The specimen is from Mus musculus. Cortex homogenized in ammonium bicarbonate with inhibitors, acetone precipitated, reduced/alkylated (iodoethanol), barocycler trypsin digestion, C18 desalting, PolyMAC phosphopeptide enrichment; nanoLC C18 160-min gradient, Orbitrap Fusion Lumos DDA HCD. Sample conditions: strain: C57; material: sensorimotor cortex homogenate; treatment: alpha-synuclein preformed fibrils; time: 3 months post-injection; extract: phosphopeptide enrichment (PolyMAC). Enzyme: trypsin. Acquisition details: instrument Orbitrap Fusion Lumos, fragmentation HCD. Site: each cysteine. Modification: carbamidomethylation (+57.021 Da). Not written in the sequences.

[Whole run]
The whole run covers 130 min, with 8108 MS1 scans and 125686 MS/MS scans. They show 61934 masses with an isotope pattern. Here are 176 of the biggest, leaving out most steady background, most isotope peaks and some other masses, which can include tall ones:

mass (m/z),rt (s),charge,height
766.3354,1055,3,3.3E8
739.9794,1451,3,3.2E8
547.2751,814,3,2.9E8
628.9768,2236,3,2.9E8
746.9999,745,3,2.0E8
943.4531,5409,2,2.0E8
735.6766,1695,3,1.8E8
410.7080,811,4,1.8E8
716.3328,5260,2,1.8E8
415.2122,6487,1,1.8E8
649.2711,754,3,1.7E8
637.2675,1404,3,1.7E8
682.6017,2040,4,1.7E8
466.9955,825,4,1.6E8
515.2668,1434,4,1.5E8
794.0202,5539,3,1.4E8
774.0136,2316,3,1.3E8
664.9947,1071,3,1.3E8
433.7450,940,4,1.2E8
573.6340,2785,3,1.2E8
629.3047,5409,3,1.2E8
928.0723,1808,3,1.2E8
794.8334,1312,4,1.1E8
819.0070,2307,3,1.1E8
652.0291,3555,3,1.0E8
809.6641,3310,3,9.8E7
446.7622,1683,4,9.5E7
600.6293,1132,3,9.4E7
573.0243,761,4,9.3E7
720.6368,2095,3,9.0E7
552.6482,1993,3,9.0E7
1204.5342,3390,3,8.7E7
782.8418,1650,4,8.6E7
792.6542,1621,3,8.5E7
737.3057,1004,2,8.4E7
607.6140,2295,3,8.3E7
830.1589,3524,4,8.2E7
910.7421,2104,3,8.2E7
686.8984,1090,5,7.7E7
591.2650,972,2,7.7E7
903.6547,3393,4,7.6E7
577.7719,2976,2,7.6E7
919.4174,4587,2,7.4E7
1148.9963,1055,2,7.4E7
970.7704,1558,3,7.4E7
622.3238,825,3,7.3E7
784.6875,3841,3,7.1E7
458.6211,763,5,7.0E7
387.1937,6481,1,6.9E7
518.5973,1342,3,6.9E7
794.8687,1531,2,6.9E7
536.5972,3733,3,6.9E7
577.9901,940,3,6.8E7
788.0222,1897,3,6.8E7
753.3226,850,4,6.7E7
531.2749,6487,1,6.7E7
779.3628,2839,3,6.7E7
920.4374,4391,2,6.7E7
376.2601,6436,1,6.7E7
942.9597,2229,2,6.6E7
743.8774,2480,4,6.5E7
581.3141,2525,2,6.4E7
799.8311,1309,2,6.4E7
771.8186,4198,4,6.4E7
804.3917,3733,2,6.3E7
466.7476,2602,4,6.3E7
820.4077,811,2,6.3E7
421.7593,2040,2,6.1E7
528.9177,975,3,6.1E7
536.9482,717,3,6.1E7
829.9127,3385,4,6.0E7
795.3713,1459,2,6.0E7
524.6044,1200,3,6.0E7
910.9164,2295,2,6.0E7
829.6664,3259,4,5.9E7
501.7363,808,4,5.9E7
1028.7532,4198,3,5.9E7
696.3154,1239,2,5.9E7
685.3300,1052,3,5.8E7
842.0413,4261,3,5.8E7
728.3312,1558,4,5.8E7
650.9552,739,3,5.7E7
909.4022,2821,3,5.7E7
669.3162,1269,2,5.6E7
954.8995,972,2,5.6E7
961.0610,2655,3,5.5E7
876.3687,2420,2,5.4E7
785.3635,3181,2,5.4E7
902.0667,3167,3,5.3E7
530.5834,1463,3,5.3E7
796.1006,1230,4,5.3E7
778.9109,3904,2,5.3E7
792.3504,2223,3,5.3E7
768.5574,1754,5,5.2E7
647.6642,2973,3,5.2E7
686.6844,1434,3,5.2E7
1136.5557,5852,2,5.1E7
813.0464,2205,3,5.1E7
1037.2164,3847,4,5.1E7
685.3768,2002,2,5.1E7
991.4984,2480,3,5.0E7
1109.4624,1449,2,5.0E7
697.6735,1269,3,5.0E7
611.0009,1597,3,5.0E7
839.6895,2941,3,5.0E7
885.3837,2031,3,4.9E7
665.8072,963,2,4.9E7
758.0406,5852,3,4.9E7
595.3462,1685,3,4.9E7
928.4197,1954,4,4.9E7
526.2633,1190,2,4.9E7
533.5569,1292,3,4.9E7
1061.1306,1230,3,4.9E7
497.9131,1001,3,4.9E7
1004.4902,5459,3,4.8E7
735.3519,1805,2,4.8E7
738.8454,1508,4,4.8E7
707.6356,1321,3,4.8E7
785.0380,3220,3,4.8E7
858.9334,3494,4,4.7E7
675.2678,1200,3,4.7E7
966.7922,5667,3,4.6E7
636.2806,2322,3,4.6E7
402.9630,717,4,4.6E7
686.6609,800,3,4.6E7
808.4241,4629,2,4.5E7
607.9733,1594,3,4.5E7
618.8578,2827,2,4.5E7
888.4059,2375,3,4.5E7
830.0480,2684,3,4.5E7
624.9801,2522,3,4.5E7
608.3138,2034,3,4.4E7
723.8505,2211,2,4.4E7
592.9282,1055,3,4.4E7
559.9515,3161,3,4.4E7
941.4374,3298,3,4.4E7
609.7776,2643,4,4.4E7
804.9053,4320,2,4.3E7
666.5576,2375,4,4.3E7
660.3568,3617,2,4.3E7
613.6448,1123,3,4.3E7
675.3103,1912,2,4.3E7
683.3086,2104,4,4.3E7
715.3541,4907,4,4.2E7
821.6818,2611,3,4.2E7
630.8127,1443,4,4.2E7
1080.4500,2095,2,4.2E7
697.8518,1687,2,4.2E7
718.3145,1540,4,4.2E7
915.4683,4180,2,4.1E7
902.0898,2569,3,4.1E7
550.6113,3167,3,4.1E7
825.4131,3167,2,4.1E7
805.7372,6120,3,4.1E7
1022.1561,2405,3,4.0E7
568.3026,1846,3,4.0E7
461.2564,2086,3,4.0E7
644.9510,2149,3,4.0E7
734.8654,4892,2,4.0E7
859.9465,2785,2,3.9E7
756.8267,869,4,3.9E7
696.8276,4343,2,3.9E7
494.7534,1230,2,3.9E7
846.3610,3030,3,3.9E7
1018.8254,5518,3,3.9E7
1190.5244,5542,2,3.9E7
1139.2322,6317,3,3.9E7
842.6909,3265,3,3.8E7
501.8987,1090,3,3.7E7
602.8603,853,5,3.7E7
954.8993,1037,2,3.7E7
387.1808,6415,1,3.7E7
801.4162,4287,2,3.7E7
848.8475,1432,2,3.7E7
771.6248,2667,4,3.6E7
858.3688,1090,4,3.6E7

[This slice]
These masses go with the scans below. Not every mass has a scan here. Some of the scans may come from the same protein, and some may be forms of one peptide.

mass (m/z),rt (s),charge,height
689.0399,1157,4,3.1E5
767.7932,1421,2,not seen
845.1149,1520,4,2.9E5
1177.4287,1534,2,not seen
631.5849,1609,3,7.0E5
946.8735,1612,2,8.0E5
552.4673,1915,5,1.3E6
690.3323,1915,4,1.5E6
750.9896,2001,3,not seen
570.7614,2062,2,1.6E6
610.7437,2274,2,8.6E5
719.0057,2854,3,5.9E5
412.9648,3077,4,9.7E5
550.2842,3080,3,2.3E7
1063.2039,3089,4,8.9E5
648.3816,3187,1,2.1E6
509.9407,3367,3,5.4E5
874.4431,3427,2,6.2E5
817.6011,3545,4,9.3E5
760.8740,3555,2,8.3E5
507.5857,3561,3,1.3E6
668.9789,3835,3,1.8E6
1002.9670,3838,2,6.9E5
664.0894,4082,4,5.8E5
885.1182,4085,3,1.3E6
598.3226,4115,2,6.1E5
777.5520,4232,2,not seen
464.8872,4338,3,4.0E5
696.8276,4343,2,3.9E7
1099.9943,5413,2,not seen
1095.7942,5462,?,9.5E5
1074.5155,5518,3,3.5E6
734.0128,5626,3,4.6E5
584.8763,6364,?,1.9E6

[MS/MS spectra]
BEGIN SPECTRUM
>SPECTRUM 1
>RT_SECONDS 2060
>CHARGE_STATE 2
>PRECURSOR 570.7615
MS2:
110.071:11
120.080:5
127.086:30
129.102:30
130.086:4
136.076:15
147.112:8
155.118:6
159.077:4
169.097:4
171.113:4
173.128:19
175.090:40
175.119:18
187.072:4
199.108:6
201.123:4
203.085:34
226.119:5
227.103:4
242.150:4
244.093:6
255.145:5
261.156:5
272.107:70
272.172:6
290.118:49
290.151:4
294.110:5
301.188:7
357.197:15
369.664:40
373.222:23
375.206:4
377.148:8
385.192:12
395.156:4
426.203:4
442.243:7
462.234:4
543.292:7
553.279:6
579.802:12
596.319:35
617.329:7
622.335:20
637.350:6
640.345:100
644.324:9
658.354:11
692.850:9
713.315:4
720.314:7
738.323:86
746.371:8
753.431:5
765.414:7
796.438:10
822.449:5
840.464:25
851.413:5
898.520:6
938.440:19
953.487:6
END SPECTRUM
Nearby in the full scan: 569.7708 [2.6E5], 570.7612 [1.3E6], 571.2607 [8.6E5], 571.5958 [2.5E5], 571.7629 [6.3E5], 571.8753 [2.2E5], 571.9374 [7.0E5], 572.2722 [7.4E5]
Top candidate: AMSIPTS(+79.97)PTR, 98%
From: Corticotropin-releasing factor receptor 1 (Crhr1, P35347) (or a close relative)
Assignments: [(175.119, "y1"), (373.222, "y3"), (738.323, "y6"), (369.664, "y6(2+)"), (851.413, "y7"), (426.203, "y7(2+)"), (938.440, "y8"), (203.085, "b2"), (290.118, "b3"), (442.243, "y4-H3PO4"), (543.292, "y5-H3PO4"), (640.345, "y6-H3PO4"), (720.314, "y6-H2O"), (753.431, "y7-H3PO4"), (840.464, "y8-H3PO4"), (272.107, "b3-H2O"), (385.192, "b4-H2O"), (175.090, "a2"), (171.113, "PT-CO internal"), (173.128, "SI-CO internal"), (199.108, "PT internal"), (201.123, "SI internal")]

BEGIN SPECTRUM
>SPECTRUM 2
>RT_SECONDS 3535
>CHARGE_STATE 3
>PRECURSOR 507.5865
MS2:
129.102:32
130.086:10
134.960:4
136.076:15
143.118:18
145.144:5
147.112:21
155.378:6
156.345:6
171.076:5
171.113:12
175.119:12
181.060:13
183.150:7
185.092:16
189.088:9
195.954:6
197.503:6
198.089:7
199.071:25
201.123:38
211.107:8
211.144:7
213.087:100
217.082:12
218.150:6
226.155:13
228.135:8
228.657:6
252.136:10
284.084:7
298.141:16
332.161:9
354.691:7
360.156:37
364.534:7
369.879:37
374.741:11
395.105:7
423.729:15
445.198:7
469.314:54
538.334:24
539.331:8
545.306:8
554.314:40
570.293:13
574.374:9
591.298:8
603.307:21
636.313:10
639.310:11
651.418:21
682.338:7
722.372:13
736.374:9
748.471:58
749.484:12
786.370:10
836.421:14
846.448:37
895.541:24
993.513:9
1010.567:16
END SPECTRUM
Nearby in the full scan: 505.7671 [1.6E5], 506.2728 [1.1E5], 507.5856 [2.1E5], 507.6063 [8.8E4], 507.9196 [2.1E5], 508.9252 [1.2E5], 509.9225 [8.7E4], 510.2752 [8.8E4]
Top candidate: ESVPDFPLS(+79.97)PPKK, 99%
From: Stathmin (Stmn1, P54227)
Assignments: [(147.112, "y1"), (469.314, "y4"), (636.313, "y5"), (846.448, "y7"), (423.729, "y7(2+)"), (993.513, "y8"), (603.307, "y10(2+)"), (217.082, "b2"), (129.102, "y1-H2O"), (130.086, "y1-NH3"), (538.334, "y5-H3PO4"), (651.418, "y6-H3PO4"), (748.471, "y7-H3PO4"), (374.741, "y7-H3PO4(2+)"), (895.541, "y8-H3PO4"), (1010.567, "y9-H3PO4"), (554.314, "y10-H3PO4(2+)"), (199.071, "b2-H2O"), (298.141, "b3-H2O"), (189.088, "a2"), (183.150, "PL-CO internal"), (185.092, "PD-CO internal"), (211.144, "PL internal"), (213.087, "PD internal"), (226.155, "PK internal"), (360.156, "PDF internal"), (570.293, "PDFPL internal")]

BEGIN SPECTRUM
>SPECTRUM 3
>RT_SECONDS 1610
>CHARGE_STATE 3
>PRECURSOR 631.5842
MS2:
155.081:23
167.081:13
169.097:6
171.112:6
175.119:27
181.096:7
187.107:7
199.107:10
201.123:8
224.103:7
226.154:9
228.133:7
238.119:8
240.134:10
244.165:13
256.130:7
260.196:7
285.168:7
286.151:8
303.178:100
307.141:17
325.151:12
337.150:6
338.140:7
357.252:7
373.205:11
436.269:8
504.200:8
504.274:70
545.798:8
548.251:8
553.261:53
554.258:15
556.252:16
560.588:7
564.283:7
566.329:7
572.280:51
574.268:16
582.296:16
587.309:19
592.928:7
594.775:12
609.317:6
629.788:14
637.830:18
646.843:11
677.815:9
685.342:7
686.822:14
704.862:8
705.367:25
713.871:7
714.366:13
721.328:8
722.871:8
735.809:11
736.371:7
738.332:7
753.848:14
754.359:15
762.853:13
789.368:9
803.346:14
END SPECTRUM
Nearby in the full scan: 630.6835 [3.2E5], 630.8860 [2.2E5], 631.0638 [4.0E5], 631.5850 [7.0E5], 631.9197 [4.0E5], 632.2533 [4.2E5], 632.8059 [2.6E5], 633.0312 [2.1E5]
Top candidate: GPTS(+79.97)PST(+79.97)PRIS(+79.97)PGDQR, 95%
From: Neural proliferation differentiation and control protein 1 (Npdc1, Q64322)
Assignments: [(175.119, "y1"), (303.178, "y2"), (238.119, "y4(2+)"), (572.280, "y5"), (553.261, "y9(2+)"), (735.809, "y12(2+)"), (155.081, "b2"), (256.130, "b3"), (285.168, "y2-H2O"), (286.151, "y2-NH3"), (504.274, "y9-H3PO4(2+)"), (594.775, "y10-H3PO4(2+)"), (686.822, "y12-H3PO4(2+)"), (325.151, "b4-H3PO4"), (228.133, "a3"), (171.112, "PT-CO internal"), (181.096, "PT-H2O internal"), (199.107, "PT internal")]

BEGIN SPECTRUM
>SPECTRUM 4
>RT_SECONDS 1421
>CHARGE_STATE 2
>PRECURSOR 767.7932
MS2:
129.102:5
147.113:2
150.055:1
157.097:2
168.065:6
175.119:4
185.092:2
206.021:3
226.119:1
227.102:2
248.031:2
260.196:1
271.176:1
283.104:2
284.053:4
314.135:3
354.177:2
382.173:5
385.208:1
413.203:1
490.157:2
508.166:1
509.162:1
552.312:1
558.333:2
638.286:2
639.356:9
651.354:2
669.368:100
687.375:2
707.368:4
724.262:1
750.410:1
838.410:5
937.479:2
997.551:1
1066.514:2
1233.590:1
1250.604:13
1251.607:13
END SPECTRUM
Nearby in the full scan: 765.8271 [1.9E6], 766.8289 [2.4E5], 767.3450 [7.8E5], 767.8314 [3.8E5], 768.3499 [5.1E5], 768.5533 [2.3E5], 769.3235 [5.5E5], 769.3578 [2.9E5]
Top candidate: unidentified

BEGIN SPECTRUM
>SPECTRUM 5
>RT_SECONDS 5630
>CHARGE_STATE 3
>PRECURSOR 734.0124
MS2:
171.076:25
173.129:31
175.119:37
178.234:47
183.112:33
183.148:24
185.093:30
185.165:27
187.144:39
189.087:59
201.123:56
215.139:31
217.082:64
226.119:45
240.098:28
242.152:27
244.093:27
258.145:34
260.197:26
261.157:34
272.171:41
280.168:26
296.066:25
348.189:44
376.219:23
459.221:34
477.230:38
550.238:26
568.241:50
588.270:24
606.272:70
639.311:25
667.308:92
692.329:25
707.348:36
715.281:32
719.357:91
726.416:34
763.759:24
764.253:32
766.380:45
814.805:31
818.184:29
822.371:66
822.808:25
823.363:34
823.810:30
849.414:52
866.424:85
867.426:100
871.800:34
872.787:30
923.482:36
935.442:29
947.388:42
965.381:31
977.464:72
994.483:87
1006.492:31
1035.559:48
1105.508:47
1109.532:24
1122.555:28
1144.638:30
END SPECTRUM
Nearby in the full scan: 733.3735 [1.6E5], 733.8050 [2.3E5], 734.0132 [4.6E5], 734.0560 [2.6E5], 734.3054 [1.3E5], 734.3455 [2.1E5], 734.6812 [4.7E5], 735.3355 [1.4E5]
Top candidate: AGS(+79.97)PGSEVVTLQQFLEESNK, 85% or AGSPGS(+79.97)EVVTLQQFLEESNK, 15%
The fragments leave the site open.
From: Girdin (Ccdc88a, Q5SNZ0)
Assignments (first sequence): [(261.157, "y2"), (348.189, "y3"), (477.230, "y4"), (606.272, "y5"), (719.357, "y6"), (866.424, "y7"), (994.483, "y8"), (1122.555, "y9"), (296.066, "b3"), (965.381, "b10"), (459.221, "y4-H2O"), (588.270, "y5-H2O"), (849.414, "y7-NH3"), (977.464, "y8-NH3"), (1105.508, "y9-NH3"), (568.241, "b7-H3PO4"), (667.308, "b8-H3PO4"), (766.380, "b9-H3PO4"), (867.426, "b10-H3PO4"), (947.388, "b10-H2O"), (173.129, "VT-CO internal"), (183.112, "VT-H2O internal"), (187.144, "TL-CO internal"), (189.087, "SE-CO internal"), (201.123, "VT internal"), (215.139, "TL internal"), (217.082, "SE internal"), (242.152, "LQ internal")]

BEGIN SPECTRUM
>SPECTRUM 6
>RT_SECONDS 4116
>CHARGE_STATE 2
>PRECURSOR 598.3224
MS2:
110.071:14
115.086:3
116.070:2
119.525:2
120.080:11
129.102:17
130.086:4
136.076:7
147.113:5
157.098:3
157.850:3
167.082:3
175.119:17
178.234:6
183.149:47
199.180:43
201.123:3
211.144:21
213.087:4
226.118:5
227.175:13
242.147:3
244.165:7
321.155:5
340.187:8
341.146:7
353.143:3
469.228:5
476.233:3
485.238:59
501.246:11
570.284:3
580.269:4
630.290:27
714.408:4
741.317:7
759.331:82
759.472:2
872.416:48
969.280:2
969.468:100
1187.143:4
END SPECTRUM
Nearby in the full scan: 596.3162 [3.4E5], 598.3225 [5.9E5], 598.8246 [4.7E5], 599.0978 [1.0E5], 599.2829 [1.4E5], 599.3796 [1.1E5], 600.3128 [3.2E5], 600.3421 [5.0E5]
Top candidate: LLPLEEYYR, 99%
From: EH domain-containing protein 3 (Ehd3, Q9QXY6)
Assignments: [(175.119, "y1"), (501.246, "y3"), (630.290, "y4"), (759.331, "y5"), (872.416, "y6"), (969.468, "y7"), (485.238, "y7(2+)"), (227.175, "b2"), (321.155, "y2-NH3"), (741.317, "y5-H2O"), (476.233, "y7-H2O(2+)"), (199.180, "a2"), (183.149, "LP-CO internal"), (211.144, "LP internal"), (340.187, "PLE internal"), (469.228, "PLEE internal"), (136.076, "Y immonium")]

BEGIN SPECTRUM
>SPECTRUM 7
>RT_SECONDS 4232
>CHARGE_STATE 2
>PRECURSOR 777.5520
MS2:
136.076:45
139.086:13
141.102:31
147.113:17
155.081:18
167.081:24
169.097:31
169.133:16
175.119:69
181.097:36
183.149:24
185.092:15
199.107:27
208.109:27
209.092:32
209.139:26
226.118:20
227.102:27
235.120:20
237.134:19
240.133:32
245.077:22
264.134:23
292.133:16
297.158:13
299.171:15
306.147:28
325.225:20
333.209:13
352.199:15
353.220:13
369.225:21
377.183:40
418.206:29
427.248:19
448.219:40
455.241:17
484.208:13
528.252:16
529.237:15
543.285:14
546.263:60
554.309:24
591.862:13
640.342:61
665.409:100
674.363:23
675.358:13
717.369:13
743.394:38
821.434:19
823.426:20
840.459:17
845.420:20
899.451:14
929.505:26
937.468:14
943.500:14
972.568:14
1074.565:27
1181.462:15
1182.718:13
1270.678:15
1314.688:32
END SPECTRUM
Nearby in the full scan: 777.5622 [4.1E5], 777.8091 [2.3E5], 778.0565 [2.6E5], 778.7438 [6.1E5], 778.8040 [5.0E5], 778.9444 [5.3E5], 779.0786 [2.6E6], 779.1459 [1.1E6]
Top candidate: no confident match

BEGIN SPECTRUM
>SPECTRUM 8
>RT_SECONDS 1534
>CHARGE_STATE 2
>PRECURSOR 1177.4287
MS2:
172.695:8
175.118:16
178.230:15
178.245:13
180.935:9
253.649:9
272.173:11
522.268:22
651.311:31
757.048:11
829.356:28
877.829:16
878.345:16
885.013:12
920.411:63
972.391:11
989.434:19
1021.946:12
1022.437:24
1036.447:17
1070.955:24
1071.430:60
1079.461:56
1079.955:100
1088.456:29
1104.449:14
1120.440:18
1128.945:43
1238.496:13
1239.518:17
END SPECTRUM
Top candidate: DVGTEPRS(+79.97)DDDS(+79.97)PGDESYPR, 70% or DVGT(+79.97)EPRSDDDS(+79.97)PGDESYPR, 15%
The fragments leave the site open.
From: Lysosomal-trafficking regulator (Lyst, P97412)
Assignments (first sequence): [(175.118, "y1"), (272.173, "y2"), (522.268, "y4"), (651.311, "y5"), (920.411, "y8"), (989.434, "y9-H3PO4"), (877.829, "y15-H3PO4(2+)")]

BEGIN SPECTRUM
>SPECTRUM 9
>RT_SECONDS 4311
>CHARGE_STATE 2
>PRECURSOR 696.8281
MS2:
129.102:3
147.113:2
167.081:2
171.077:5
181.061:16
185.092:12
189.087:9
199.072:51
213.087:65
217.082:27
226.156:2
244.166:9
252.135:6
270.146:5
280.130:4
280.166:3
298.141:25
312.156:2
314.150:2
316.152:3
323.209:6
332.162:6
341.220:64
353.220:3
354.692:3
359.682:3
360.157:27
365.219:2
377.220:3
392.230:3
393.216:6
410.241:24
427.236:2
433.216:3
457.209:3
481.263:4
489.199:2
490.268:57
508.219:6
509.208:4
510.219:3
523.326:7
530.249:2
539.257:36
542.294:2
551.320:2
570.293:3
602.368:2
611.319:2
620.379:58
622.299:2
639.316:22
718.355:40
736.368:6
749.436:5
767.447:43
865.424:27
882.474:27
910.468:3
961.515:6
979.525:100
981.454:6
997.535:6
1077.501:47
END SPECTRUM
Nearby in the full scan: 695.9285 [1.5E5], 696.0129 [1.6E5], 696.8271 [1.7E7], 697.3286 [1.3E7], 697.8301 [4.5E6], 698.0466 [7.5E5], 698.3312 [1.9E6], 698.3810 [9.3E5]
Compared with scan 2, this peptide measures about 128.10 Da lighter. Recurring here: that scan's b2 and y1. Moved by the same mass, divided by the ion's charge: that scan's y4 to 341.220 (y3 here), y5 to 508.219 (y4 here), y7 to 718.355 (y6 here), y7(2+) to 359.682 (y6(2+) here), y8 to 865.424 (y7 here).
Top candidate: ESVPDFPLS(+79.97)PPK, 99%
From: Stathmin (Stmn1, P54227)
Assignments: [(147.113, "y1"), (244.166, "y2"), (341.220, "y3"), (508.219, "y4"), (718.355, "y6"), (359.682, "y6(2+)"), (865.424, "y7"), (433.216, "y7(2+)"), (1077.501, "y9"), (539.257, "y9(2+)"), (217.082, "b2"), (316.152, "b3"), (129.102, "y1-H2O"), (226.156, "y2-H2O"), (323.209, "y3-H2O"), (410.241, "y4-H3PO4"), (523.326, "y5-H3PO4"), (620.379, "y6-H3PO4"), (767.447, "y7-H3PO4"), (882.474, "y8-H3PO4"), (979.525, "y9-H3PO4"), (490.268, "y9-H3PO4(2+)"), (530.249, "y9-H2O(2+)"), (199.072, "b2-H2O"), (298.141, "b3-H2O"), (510.219, "b5-H2O"), (189.087, "a2"), (185.092, "PD-CO internal"), (213.087, "PD internal"), (312.156, "VPD internal"), (360.157, "PDF internal"), (457.209, "PDFP internal"), (570.293, "PDFPL internal")]

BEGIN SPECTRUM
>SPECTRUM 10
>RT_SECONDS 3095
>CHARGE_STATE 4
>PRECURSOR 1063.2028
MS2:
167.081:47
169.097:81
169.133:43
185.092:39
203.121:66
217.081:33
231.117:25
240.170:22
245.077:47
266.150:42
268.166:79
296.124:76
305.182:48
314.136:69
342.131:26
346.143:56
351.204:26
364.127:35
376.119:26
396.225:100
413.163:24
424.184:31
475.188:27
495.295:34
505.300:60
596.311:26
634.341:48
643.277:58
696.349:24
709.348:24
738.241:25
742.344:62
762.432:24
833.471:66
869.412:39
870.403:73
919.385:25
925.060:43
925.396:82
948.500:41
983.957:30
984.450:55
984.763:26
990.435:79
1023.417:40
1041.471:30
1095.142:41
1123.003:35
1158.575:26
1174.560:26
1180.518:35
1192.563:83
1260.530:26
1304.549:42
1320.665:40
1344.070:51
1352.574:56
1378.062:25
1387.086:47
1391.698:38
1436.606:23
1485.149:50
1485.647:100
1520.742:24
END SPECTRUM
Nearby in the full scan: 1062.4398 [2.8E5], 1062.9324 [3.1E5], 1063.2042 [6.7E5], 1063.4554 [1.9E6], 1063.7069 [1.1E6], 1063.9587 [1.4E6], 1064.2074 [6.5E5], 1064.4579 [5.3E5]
Top candidate: VMDEPAVQPSEPVS(+79.97)PSCDYDTETDEAKEDDAKESLSAK, 95%
From: Diacylglycerol kinase eta (Dgkh, D3YXJ0)
Assignments: [(305.182, "y3"), (505.300, "y5"), (634.341, "y6"), (762.432, "y7"), (833.471, "y8"), (948.500, "y9"), (1192.563, "y11"), (1320.665, "y12"), (1391.698, "y13"), (696.349, "y13(2+)"), (1520.742, "y14"), (983.957, "y18(2+)"), (1041.471, "y19(2+)"), (1123.003, "y20(2+)"), (1180.518, "y21(2+)"), (1260.530, "y22(2+)"), (1352.574, "y24(2+)"), (231.117, "b2"), (346.143, "b3"), (475.188, "b4"), (643.277, "b6"), (742.344, "b7"), (870.403, "b8"), (1174.560, "y11-H2O"), (1344.070, "y24-NH3(2+)"), (1387.086, "y25-H3PO4(2+)"), (1485.149, "y27-H3PO4(2+)"), (203.121, "a2"), (167.081, "PS-H2O internal"), (169.097, "PA internal"), (185.092, "PS internal"), (217.081, "SE internal"), (245.077, "DE internal"), (268.166, "PAV internal"), (296.124, "PSE-H2O internal"), (314.136, "PSE internal"), (342.131, "DEP internal"), (364.127, "PVS(+79.97) internal"), (376.119, "MDE internal"), (396.225, "PAVQ internal"), (738.241, "PSCDYD internal"), (1485.647, "y27-H3PO4(2+) iso1")]

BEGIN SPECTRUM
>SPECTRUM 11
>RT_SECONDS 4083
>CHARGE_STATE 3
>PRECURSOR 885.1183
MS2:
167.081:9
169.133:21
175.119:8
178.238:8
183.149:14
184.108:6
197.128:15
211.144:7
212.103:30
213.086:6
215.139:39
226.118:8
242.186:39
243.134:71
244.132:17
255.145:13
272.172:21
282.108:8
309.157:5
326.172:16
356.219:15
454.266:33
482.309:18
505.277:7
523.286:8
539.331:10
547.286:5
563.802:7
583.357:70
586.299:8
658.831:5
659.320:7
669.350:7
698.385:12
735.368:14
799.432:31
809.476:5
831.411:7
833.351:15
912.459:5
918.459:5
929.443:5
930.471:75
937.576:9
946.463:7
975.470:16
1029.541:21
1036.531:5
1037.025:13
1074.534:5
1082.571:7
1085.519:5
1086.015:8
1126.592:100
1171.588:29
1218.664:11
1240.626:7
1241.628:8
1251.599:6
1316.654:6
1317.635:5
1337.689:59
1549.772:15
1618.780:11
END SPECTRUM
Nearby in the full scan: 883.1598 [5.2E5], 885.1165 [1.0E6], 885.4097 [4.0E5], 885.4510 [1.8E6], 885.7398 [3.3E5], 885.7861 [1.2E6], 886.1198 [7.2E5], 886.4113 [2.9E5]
Top candidate: LELKPIDKS(+79.97)PDPNPVMTDTPIPR, 99%
From: Neogenin (Neo1, P97798)
Assignments: [(175.119, "y1"), (272.172, "y2"), (482.309, "y4"), (583.357, "y5"), (698.385, "y6"), (799.432, "y7"), (930.471, "y8"), (1029.541, "y9"), (1126.592, "y10"), (563.802, "y10(2+)"), (1240.626, "y11"), (1337.689, "y12"), (669.350, "y12(2+)"), (1549.772, "y14"), (1085.519, "y19(2+)"), (243.134, "b2"), (356.219, "b3"), (809.476, "b7"), (937.576, "b8"), (1316.654, "b11"), (658.831, "b11(2+)"), (255.145, "y2-NH3"), (912.459, "y8-H2O"), (1618.780, "y15-H3PO4"), (1036.531, "y19-H3PO4(2+)"), (1218.664, "b11-H3PO4"), (215.139, "a2"), (169.133, "PV-CO internal"), (183.149, "PI-CO internal"), (184.108, "PN-CO internal"), (197.128, "PV internal"), (211.144, "PI internal"), (212.103, "PN internal"), (213.086, "PD internal"), (242.186, "LK internal"), (309.157, "PNP internal"), (326.172, "PID internal"), (454.266, "KPID internal"), (1086.015, "y19(2+) iso1"), (1241.628, "y11 iso1")]

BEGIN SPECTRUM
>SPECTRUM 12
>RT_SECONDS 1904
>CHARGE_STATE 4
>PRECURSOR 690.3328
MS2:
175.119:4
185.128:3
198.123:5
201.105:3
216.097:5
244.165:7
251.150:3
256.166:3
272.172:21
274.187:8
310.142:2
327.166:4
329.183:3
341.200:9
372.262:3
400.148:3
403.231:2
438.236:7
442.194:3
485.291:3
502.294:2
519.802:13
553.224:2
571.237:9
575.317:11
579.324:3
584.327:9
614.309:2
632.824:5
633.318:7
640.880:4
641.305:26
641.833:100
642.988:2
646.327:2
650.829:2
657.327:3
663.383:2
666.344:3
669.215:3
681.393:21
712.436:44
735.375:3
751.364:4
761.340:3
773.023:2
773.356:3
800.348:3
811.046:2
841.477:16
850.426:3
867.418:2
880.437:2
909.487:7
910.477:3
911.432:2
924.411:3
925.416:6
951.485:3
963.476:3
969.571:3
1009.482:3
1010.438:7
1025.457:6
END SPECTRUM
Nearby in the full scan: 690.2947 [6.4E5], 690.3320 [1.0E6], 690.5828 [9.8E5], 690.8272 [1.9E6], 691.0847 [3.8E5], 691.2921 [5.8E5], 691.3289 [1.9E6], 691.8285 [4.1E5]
Top candidate: SGAILHSS(+79.97)PESTSHQLHPMPPDKPK, 85% or SGAILHS(+79.97)SPESTSHQLHPMPPDKPK, 10%
The fragments leave the site open.
From: Leucine zipper putative tumor suppressor 1 (Lzts1, P60853)
Assignments (first sequence): [(244.165, "y2"), (372.262, "y3"), (681.393, "y6"), (341.200, "y6(2+)"), (909.487, "y8"), (850.426, "y15(2+)"), (963.476, "y17(2+)"), (773.023, "y20(3+)"), (216.097, "b3"), (329.183, "b4"), (579.324, "b6"), (800.348, "b15(2+)"), (925.416, "b17(2+)"), (663.383, "y6-H2O"), (735.375, "b8-H3PO4"), (751.364, "b15-H3PO4(2+)"), (773.356, "y20(3+) iso1")]

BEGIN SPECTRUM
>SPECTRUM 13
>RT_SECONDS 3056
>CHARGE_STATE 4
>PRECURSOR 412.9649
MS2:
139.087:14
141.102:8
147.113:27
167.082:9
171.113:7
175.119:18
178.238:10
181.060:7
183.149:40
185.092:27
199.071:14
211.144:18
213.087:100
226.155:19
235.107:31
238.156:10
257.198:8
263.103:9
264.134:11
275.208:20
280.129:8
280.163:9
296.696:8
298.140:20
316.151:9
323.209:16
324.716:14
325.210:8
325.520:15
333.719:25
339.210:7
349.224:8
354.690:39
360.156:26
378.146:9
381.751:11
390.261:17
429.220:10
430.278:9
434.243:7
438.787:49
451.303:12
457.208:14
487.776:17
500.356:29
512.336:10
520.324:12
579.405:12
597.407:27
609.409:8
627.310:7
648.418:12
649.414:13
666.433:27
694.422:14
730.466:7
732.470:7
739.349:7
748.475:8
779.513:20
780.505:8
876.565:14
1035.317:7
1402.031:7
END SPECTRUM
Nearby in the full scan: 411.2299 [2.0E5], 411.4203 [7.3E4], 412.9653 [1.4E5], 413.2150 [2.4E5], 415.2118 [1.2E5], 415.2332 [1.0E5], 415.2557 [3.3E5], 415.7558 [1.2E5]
Against scan 2, this peptide measures about 128.09 Da heavier. Shared peaks include that scan's y1. Moved by the same mass, divided by the ion's charge: that scan's y4 to 597.407 (y5 here), y7(2+) to 487.776 (y8(2+) here).
Top candidate: ESVPDFPLS(+79.97)PPKKK, 99%
From: Stathmin (Stmn1, P54227)
Assignments: [(147.113, "y1"), (275.208, "y2"), (500.356, "y4"), (597.407, "y5"), (487.776, "y8(2+)"), (325.520, "y8(3+)"), (316.151, "b3"), (257.198, "y2-H2O"), (666.433, "y6-H3PO4"), (333.719, "y6-H3PO4(2+)"), (779.513, "y7-H3PO4"), (390.261, "y7-H3PO4(2+)"), (876.565, "y8-H3PO4"), (438.787, "y8-H3PO4(2+)"), (199.071, "b2-H2O"), (298.140, "b3-H2O"), (323.209, "PPK internal"), (360.156, "PDF internal"), (378.146, "PLS(+79.97) internal"), (451.303, "PPKK internal"), (457.208, "PDFP internal")]

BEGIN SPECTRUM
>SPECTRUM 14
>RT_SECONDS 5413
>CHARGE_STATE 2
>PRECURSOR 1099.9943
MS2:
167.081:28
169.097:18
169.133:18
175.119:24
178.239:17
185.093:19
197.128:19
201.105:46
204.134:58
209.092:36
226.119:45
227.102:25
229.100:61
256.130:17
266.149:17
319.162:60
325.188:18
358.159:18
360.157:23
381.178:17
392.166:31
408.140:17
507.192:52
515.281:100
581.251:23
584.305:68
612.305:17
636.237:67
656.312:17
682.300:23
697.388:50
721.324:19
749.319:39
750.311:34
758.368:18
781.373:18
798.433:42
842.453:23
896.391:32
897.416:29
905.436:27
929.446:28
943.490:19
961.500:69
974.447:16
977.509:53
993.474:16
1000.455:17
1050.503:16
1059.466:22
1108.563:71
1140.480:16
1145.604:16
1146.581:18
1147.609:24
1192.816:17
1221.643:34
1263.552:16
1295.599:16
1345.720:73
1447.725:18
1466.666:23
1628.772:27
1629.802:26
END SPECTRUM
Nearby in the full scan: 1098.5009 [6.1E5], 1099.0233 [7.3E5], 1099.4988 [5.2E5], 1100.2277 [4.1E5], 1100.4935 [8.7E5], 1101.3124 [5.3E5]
Top candidate: DKPMYDEIFYTLS(+79.97)PVDGK isolated at M+1, 75% or none of these, 25%
From: EH domain-containing protein 3 (Ehd3, Q9QXY6), if the peptide is right
Assignments: [(204.134, "y2"), (319.162, "y3"), (515.281, "y5"), (1059.466, "y9"), (750.311, "b6"), (584.305, "y6-H3PO4"), (697.388, "y7-H3PO4"), (798.433, "y8-H3PO4"), (961.500, "y9-H3PO4"), (1108.563, "y10-H3PO4"), (1221.643, "y11-H3PO4"), (1628.772, "y14-H3PO4"), (226.119, "b2-H2O"), (227.102, "b2-NH3"), (1050.503, "precursor-H3PO4(2+)"), (358.159, "DEI internal"), (392.166, "PMY internal"), (408.140, "YDE internal"), (507.192, "PMYD internal"), (636.237, "PMYDE internal"), (749.319, "PMYDEI internal")]

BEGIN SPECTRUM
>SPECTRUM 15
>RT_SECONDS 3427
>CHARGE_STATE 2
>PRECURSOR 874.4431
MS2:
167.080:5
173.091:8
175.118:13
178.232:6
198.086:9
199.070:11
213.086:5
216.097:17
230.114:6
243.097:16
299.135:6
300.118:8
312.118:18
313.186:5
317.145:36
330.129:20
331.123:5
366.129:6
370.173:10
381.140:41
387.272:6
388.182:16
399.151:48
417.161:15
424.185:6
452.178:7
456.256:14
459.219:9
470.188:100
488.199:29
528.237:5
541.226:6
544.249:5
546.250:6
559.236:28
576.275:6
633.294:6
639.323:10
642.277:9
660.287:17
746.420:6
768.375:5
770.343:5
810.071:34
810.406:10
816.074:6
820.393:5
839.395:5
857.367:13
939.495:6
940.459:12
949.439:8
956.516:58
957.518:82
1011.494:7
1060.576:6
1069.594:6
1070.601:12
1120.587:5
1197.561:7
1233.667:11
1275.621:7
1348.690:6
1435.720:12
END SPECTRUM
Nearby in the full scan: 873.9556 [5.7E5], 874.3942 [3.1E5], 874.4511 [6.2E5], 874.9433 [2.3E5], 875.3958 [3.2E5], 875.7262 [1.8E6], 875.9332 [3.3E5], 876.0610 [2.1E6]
Top candidate: IAQSDYIPTQQ(+0.98)DVLR, 50% or IAQSDYIPTQ(+0.98)QDVLR, 45%
The fragments leave the site open.
From: Guanine nucleotide-binding protein G(i) subunit alpha-2 (Gnai2, P08752)
Assignments (first sequence): [(175.118, "y1"), (387.272, "y3"), (957.518, "y8"), (1070.601, "y9"), (1233.667, "y10"), (1348.690, "y11"), (1435.720, "y12"), (313.186, "b3"), (939.495, "y8-H2O"), (940.459, "y8-NH3"), (660.287, "b6-H2O")]

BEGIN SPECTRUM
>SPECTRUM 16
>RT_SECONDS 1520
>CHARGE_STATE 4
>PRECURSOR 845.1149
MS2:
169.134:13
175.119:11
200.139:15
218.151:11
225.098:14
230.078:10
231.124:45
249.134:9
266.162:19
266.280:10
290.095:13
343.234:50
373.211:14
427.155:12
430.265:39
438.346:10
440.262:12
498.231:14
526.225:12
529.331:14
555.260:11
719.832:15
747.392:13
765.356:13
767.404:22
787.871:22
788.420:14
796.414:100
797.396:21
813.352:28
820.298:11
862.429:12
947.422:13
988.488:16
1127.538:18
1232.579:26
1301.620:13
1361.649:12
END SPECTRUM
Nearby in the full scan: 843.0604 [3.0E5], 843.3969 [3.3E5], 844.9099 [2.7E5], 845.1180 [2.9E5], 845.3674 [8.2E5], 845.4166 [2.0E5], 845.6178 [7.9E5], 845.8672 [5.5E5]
Top candidate: KHSSDVLKEESEDDQNHS(+79.97)DEDNTEVSPVK, 60% or KHSSDVLKEES(+79.97)EDDQNHSDEDNTEVSPVK, 25% or none of these, 15%
The fragments leave the site open.
From: Ras-specific guanine nucleotide-releasing factor 1 (Rasgrf1, P27671)
Assignments (first sequence): [(343.234, "y3"), (430.265, "y4"), (529.331, "y5"), (988.488, "y9"), (1232.579, "y11"), (266.162, "b2"), (555.260, "b5"), (767.404, "b7"), (719.832, "y13-H3PO4(2+)"), (249.134, "b2-NH3"), (290.095, "SSD internal"), (427.155, "HSSD internal")]

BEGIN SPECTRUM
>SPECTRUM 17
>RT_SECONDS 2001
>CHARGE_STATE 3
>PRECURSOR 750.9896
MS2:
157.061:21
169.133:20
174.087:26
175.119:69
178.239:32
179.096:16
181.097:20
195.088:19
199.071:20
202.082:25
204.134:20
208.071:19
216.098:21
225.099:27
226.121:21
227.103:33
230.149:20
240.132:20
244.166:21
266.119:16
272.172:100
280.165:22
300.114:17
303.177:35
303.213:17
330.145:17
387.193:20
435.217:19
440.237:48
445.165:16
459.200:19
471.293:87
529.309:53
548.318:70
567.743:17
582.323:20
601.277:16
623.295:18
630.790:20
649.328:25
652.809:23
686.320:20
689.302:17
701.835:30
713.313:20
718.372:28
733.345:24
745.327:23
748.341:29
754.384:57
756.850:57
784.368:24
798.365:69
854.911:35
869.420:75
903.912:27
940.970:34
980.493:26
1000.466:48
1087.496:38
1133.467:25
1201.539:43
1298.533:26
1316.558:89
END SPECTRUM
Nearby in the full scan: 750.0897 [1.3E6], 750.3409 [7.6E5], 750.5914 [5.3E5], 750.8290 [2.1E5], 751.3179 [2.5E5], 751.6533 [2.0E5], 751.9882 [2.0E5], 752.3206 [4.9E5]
Top candidate: NSQDIT(+79.97)PVDNSMDSNIHQR, 99%
From: Neogenin (Neo1, P97798)
Assignments: [(175.119, "y1"), (303.177, "y2"), (440.237, "y3"), (754.384, "y6"), (869.420, "y7"), (435.217, "y7(2+)"), (1000.466, "y8"), (1087.496, "y9"), (1201.539, "y10"), (601.277, "y10(2+)"), (1316.558, "y11"), (756.850, "y13(2+)"), (903.912, "y15(2+)"), (202.082, "b2"), (330.145, "b3"), (445.165, "b4"), (1298.533, "y11-H2O"), (748.341, "y13-NH3(2+)"), (798.365, "y14-H3PO4(2+)"), (854.911, "y15-H3PO4(2+)"), (174.087, "a2"), (216.098, "SQ internal")]

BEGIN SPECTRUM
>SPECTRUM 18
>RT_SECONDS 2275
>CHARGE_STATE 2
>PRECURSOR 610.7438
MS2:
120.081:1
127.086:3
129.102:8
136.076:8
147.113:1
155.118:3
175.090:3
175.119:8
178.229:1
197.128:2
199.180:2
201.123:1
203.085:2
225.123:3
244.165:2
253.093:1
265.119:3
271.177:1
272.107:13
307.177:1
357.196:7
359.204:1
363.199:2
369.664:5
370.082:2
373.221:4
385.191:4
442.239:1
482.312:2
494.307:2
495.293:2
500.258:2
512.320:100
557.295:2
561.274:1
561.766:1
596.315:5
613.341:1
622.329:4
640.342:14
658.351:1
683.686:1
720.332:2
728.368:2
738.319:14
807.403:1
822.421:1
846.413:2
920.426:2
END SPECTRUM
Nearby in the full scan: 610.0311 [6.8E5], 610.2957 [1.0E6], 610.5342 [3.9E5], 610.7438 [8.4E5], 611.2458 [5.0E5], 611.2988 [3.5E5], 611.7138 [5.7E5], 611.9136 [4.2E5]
Against scan 1, this peptide measures about 79.96 Da heavier. The peaks in common include scan 1's b2, y1, y3, y6 and y6(2+). Moved by the same mass: scan 1's b3 to 370.082.
Top candidate: AMS(+79.97)IPTS(+79.97)PTR, 95%
From: Corticotropin-releasing factor receptor 1 (Crhr1, P35347) (or a close relative)
Assignments: [(175.119, "y1"), (373.221, "y3"), (738.319, "y6"), (369.664, "y6(2+)"), (203.085, "b2"), (370.082, "b3"), (442.239, "y4-H3PO4"), (640.342, "y6-H3PO4"), (920.426, "y8-H3PO4"), (272.107, "b3-H3PO4"), (385.191, "b4-H3PO4"), (175.090, "a2")]

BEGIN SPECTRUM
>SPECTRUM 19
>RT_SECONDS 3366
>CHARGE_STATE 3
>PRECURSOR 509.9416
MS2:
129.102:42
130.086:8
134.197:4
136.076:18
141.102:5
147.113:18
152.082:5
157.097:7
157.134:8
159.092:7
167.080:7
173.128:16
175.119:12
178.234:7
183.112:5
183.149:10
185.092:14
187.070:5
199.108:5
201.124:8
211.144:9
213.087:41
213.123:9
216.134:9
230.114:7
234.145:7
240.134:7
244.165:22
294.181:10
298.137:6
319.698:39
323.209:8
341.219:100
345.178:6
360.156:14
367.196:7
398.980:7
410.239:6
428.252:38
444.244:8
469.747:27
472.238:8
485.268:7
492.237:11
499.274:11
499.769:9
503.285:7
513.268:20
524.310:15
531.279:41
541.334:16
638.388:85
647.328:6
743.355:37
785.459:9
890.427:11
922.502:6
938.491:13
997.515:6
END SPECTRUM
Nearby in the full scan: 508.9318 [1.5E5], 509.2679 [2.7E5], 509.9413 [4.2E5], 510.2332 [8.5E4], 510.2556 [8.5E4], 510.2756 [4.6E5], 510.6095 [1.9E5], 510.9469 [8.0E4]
Compared with scan 9, this peptide measures about 135.16 Da heavier. Shared peaks include scan 9's y1, y2 and y3.
Top candidate: SKESVPDFPLSPPK, 99%
From: Stathmin (Stmn1, P54227)
Assignments: [(147.113, "y1"), (244.165, "y2"), (341.219, "y3"), (428.252, "y4"), (541.334, "y5"), (638.388, "y6"), (319.698, "y6(2+)"), (785.459, "y7"), (499.274, "y9(2+)"), (216.134, "b2"), (345.178, "b3"), (531.279, "b5"), (743.355, "b7"), (890.427, "b8"), (129.102, "y1-H2O"), (130.086, "y1-NH3"), (323.209, "y3-H2O"), (410.239, "y4-H2O"), (524.310, "y5-NH3"), (199.108, "b2-NH3"), (513.268, "b5-H2O"), (503.285, "a5"), (157.097, "SP-CO internal"), (167.080, "SP-H2O internal"), (173.128, "LS-CO internal"), (183.112, "LS-H2O internal"), (183.149, "PL-CO internal"), (185.092, "SP internal"), (201.124, "LS internal"), (211.144, "PL internal"), (213.087, "PD internal"), (360.156, "PDF internal"), (444.244, "KESV internal")]

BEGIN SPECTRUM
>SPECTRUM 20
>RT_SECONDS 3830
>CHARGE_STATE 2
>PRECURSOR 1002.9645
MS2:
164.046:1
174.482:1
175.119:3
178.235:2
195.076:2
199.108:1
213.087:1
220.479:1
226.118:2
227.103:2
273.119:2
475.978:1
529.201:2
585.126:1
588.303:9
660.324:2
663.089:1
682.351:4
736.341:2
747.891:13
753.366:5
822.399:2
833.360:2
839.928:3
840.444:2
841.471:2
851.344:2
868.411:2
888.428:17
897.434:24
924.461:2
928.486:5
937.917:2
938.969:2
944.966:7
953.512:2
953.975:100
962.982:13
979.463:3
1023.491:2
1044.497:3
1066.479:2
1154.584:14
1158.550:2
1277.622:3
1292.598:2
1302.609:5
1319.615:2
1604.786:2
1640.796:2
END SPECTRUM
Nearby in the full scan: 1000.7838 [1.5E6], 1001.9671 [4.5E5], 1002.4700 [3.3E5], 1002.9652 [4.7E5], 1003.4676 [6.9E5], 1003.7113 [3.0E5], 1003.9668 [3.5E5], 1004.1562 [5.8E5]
Top candidate: SGQAS(+79.97)PSRPESPRPPFDL, 85% or none of these, 15%
From: dynamin GTPase (Dnm1, A0A0J9YUE9)
Assignments: [(588.303, "y5"), (841.471, "y7"), (928.486, "y8"), (1154.584, "y10"), (747.891, "y13(2+)"), (273.119, "b3"), (851.344, "b8"), (753.366, "b8-H3PO4"), (979.463, "b10-H3PO4"), (1066.479, "b11-H3PO4"), (660.324, "b13-H3PO4(2+)"), (888.428, "b17-H3PO4(2+)"), (953.975, "precursor-H3PO4(2+)"), (199.108, "PE-CO internal"), (227.103, "PE internal")]

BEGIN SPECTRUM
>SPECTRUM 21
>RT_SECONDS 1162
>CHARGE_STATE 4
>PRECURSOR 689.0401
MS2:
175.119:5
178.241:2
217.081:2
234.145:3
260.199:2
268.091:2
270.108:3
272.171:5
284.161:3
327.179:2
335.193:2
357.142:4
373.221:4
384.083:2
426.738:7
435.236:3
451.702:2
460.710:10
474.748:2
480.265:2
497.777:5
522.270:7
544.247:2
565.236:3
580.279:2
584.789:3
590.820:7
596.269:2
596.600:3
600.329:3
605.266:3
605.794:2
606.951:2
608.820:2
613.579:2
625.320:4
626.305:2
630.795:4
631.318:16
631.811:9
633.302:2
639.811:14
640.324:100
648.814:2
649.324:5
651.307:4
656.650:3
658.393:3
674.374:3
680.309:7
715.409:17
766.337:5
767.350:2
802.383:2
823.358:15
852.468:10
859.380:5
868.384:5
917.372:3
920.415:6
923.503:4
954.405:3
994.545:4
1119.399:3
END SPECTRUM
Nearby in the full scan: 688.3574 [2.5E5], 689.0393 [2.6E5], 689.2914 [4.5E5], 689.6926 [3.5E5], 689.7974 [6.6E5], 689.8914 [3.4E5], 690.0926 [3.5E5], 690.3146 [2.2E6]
Top candidate: VDHKDVGTEPRS(+79.97)DDDSPGDESYPR, 55% or VDHKDVGT(+79.97)EPRSDDDSPGDESYPR, 20% or VDHKDVGTEPRSDDDS(+79.97)PGDESYPR, 15%
The fragments leave the site open.
From: Lysosomal-trafficking regulator (Lyst, P97412)
Assignments (first sequence): [(175.119, "y1"), (272.171, "y2"), (435.236, "y3"), (522.270, "y4"), (651.307, "y5"), (766.337, "y6"), (823.358, "y7"), (920.415, "y8"), (460.710, "y8(2+)"), (480.265, "b4"), (917.372, "b16(2+)"), (633.302, "y5-H2O"), (451.702, "y8-H2O(2+)"), (767.350, "b14-H3PO4(2+)"), (868.384, "b16-H3PO4(2+)")]

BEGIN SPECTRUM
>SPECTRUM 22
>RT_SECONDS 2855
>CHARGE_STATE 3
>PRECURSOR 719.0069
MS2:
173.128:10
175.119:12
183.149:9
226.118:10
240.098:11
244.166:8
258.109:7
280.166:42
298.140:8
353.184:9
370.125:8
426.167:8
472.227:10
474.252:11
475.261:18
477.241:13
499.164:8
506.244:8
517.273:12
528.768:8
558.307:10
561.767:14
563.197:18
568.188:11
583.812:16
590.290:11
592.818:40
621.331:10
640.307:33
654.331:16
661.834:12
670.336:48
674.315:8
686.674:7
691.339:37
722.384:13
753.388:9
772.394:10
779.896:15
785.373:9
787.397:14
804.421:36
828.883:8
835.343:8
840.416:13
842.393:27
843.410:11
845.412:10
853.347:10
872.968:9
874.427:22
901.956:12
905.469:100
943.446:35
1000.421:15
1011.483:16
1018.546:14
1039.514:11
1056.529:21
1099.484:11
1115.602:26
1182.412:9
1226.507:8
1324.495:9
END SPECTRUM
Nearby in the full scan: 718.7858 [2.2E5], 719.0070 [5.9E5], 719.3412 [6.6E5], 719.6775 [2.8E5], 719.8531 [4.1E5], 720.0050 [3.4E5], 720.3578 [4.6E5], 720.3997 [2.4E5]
Top candidate: KS(+79.97)TTNPGSFVLTGMHNGQAK, 45% or KSTT(+79.97)NPGSFVLTGMHNGQAK, 25% or KST(+79.97)TNPGSFVLTGMHNGQAK, 15%
The fragments leave the site open.
From: SHC-transforming protein 3 (Shc3, Q61120)
Assignments (first sequence): [(517.273, "y5"), (654.331, "y6"), (785.373, "y7"), (842.393, "y8"), (943.446, "y9"), (472.227, "y9(2+)"), (1056.529, "y10"), (528.768, "y10(2+)"), (772.394, "y15(2+)"), (853.347, "b8"), (1000.421, "b9"), (1099.484, "b10"), (1039.514, "y10-NH3"), (835.343, "b8-H2O")]

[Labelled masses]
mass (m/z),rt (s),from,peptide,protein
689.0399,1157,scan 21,VDHKDVGTEPRS(+79.97)DDDSPGDESYPR (site uncertain),Lyst
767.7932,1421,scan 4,no label,-
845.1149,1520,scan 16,KHSSDVLKEESEDDQNHS(+79.97)DEDNTEVSPVK (site uncertain),Rasgrf1
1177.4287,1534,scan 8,DVGTEPRS(+79.97)DDDS(+79.97)PGDESYPR (site uncertain),Lyst
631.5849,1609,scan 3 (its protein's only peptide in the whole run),GPTS(+79.97)PST(+79.97)PRIS(+79.97)PGDQR,Npdc1 (rests on one peptide)
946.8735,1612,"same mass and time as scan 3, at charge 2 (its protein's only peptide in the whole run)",GPTS(+79.97)PST(+79.97)PRIS(+79.97)PGDQR,Npdc1 (rests on one peptide)
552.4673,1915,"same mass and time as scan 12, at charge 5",SGAILHSS(+79.97)PESTSHQLHPMPPDKPK (site uncertain),Lzts1
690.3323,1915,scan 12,SGAILHSS(+79.97)PESTSHQLHPMPPDKPK (site uncertain),Lzts1
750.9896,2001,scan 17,NSQDIT(+79.97)PVDNSMDSNIHQR,Neo1
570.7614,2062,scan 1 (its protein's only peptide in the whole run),AMSIPTS(+79.97)PTR,Crhr1 (or a close relative) (rests on one peptide)
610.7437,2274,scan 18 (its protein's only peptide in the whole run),AMS(+79.97)IPTS(+79.97)PTR,Crhr1 (or a close relative) (rests on one peptide)
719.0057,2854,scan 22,KS(+79.97)TTNPGSFVLTGMHNGQAK (site uncertain),Shc3
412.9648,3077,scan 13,ESVPDFPLS(+79.97)PPKKK,Stmn1
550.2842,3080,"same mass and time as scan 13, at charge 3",ESVPDFPLS(+79.97)PPKKK,Stmn1
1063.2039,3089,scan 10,VMDEPAVQPSEPVS(+79.97)PSCDYDTETDEAKEDDAKESLSAK,Dgkh
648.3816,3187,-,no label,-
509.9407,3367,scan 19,SKESVPDFPLSPPK,Stmn1
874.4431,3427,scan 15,IAQSDYIPTQQ(+0.98)DVLR (site uncertain),Gnai2
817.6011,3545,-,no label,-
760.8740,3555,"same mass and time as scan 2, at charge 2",ESVPDFPLS(+79.97)PPKK,Stmn1
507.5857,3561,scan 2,ESVPDFPLS(+79.97)PPKK,Stmn1
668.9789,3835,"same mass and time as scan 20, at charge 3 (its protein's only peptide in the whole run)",SGQAS(+79.97)PSRPESPRPPFDL,Dnm1 (rests on one peptide)
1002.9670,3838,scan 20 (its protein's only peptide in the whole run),SGQAS(+79.97)PSRPESPRPPFDL,Dnm1 (rests on one peptide)
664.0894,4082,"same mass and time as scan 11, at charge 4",LELKPIDKS(+79.97)PDPNPVMTDTPIPR,Neo1
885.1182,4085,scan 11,LELKPIDKS(+79.97)PDPNPVMTDTPIPR,Neo1
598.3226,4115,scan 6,LLPLEEYYR,Ehd3
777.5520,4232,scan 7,no label,-
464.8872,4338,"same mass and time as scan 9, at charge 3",ESVPDFPLS(+79.97)PPK,Stmn1
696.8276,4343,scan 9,ESVPDFPLS(+79.97)PPK,Stmn1
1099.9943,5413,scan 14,DKPMYDEIFYTLS(+79.97)PVDGK isolated at M+1 (uncertain),"Ehd3, if the peptide is right"
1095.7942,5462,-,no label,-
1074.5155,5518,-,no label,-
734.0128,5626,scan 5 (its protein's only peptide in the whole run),AGS(+79.97)PGSEVVTLQQFLEESNK (site uncertain),Ccdc88a (rests on one peptide)
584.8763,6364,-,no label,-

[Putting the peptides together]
- Scans 2, 9, 13 and 19: 4 peptides of Stathmin (Stmn1, P54227). These scans cover residues 28-43 of its 149 residues.
- Scans 8 and 21: 2 peptides of Lysosomal-trafficking regulator (Lyst, P97412). These scans cover residues 2192-2215 of its 3788 residues.
- Scans 11 and 17: 2 peptides of Neogenin (Neo1, P97798). These scans cover residues 1201-1242 of its 1492 residues.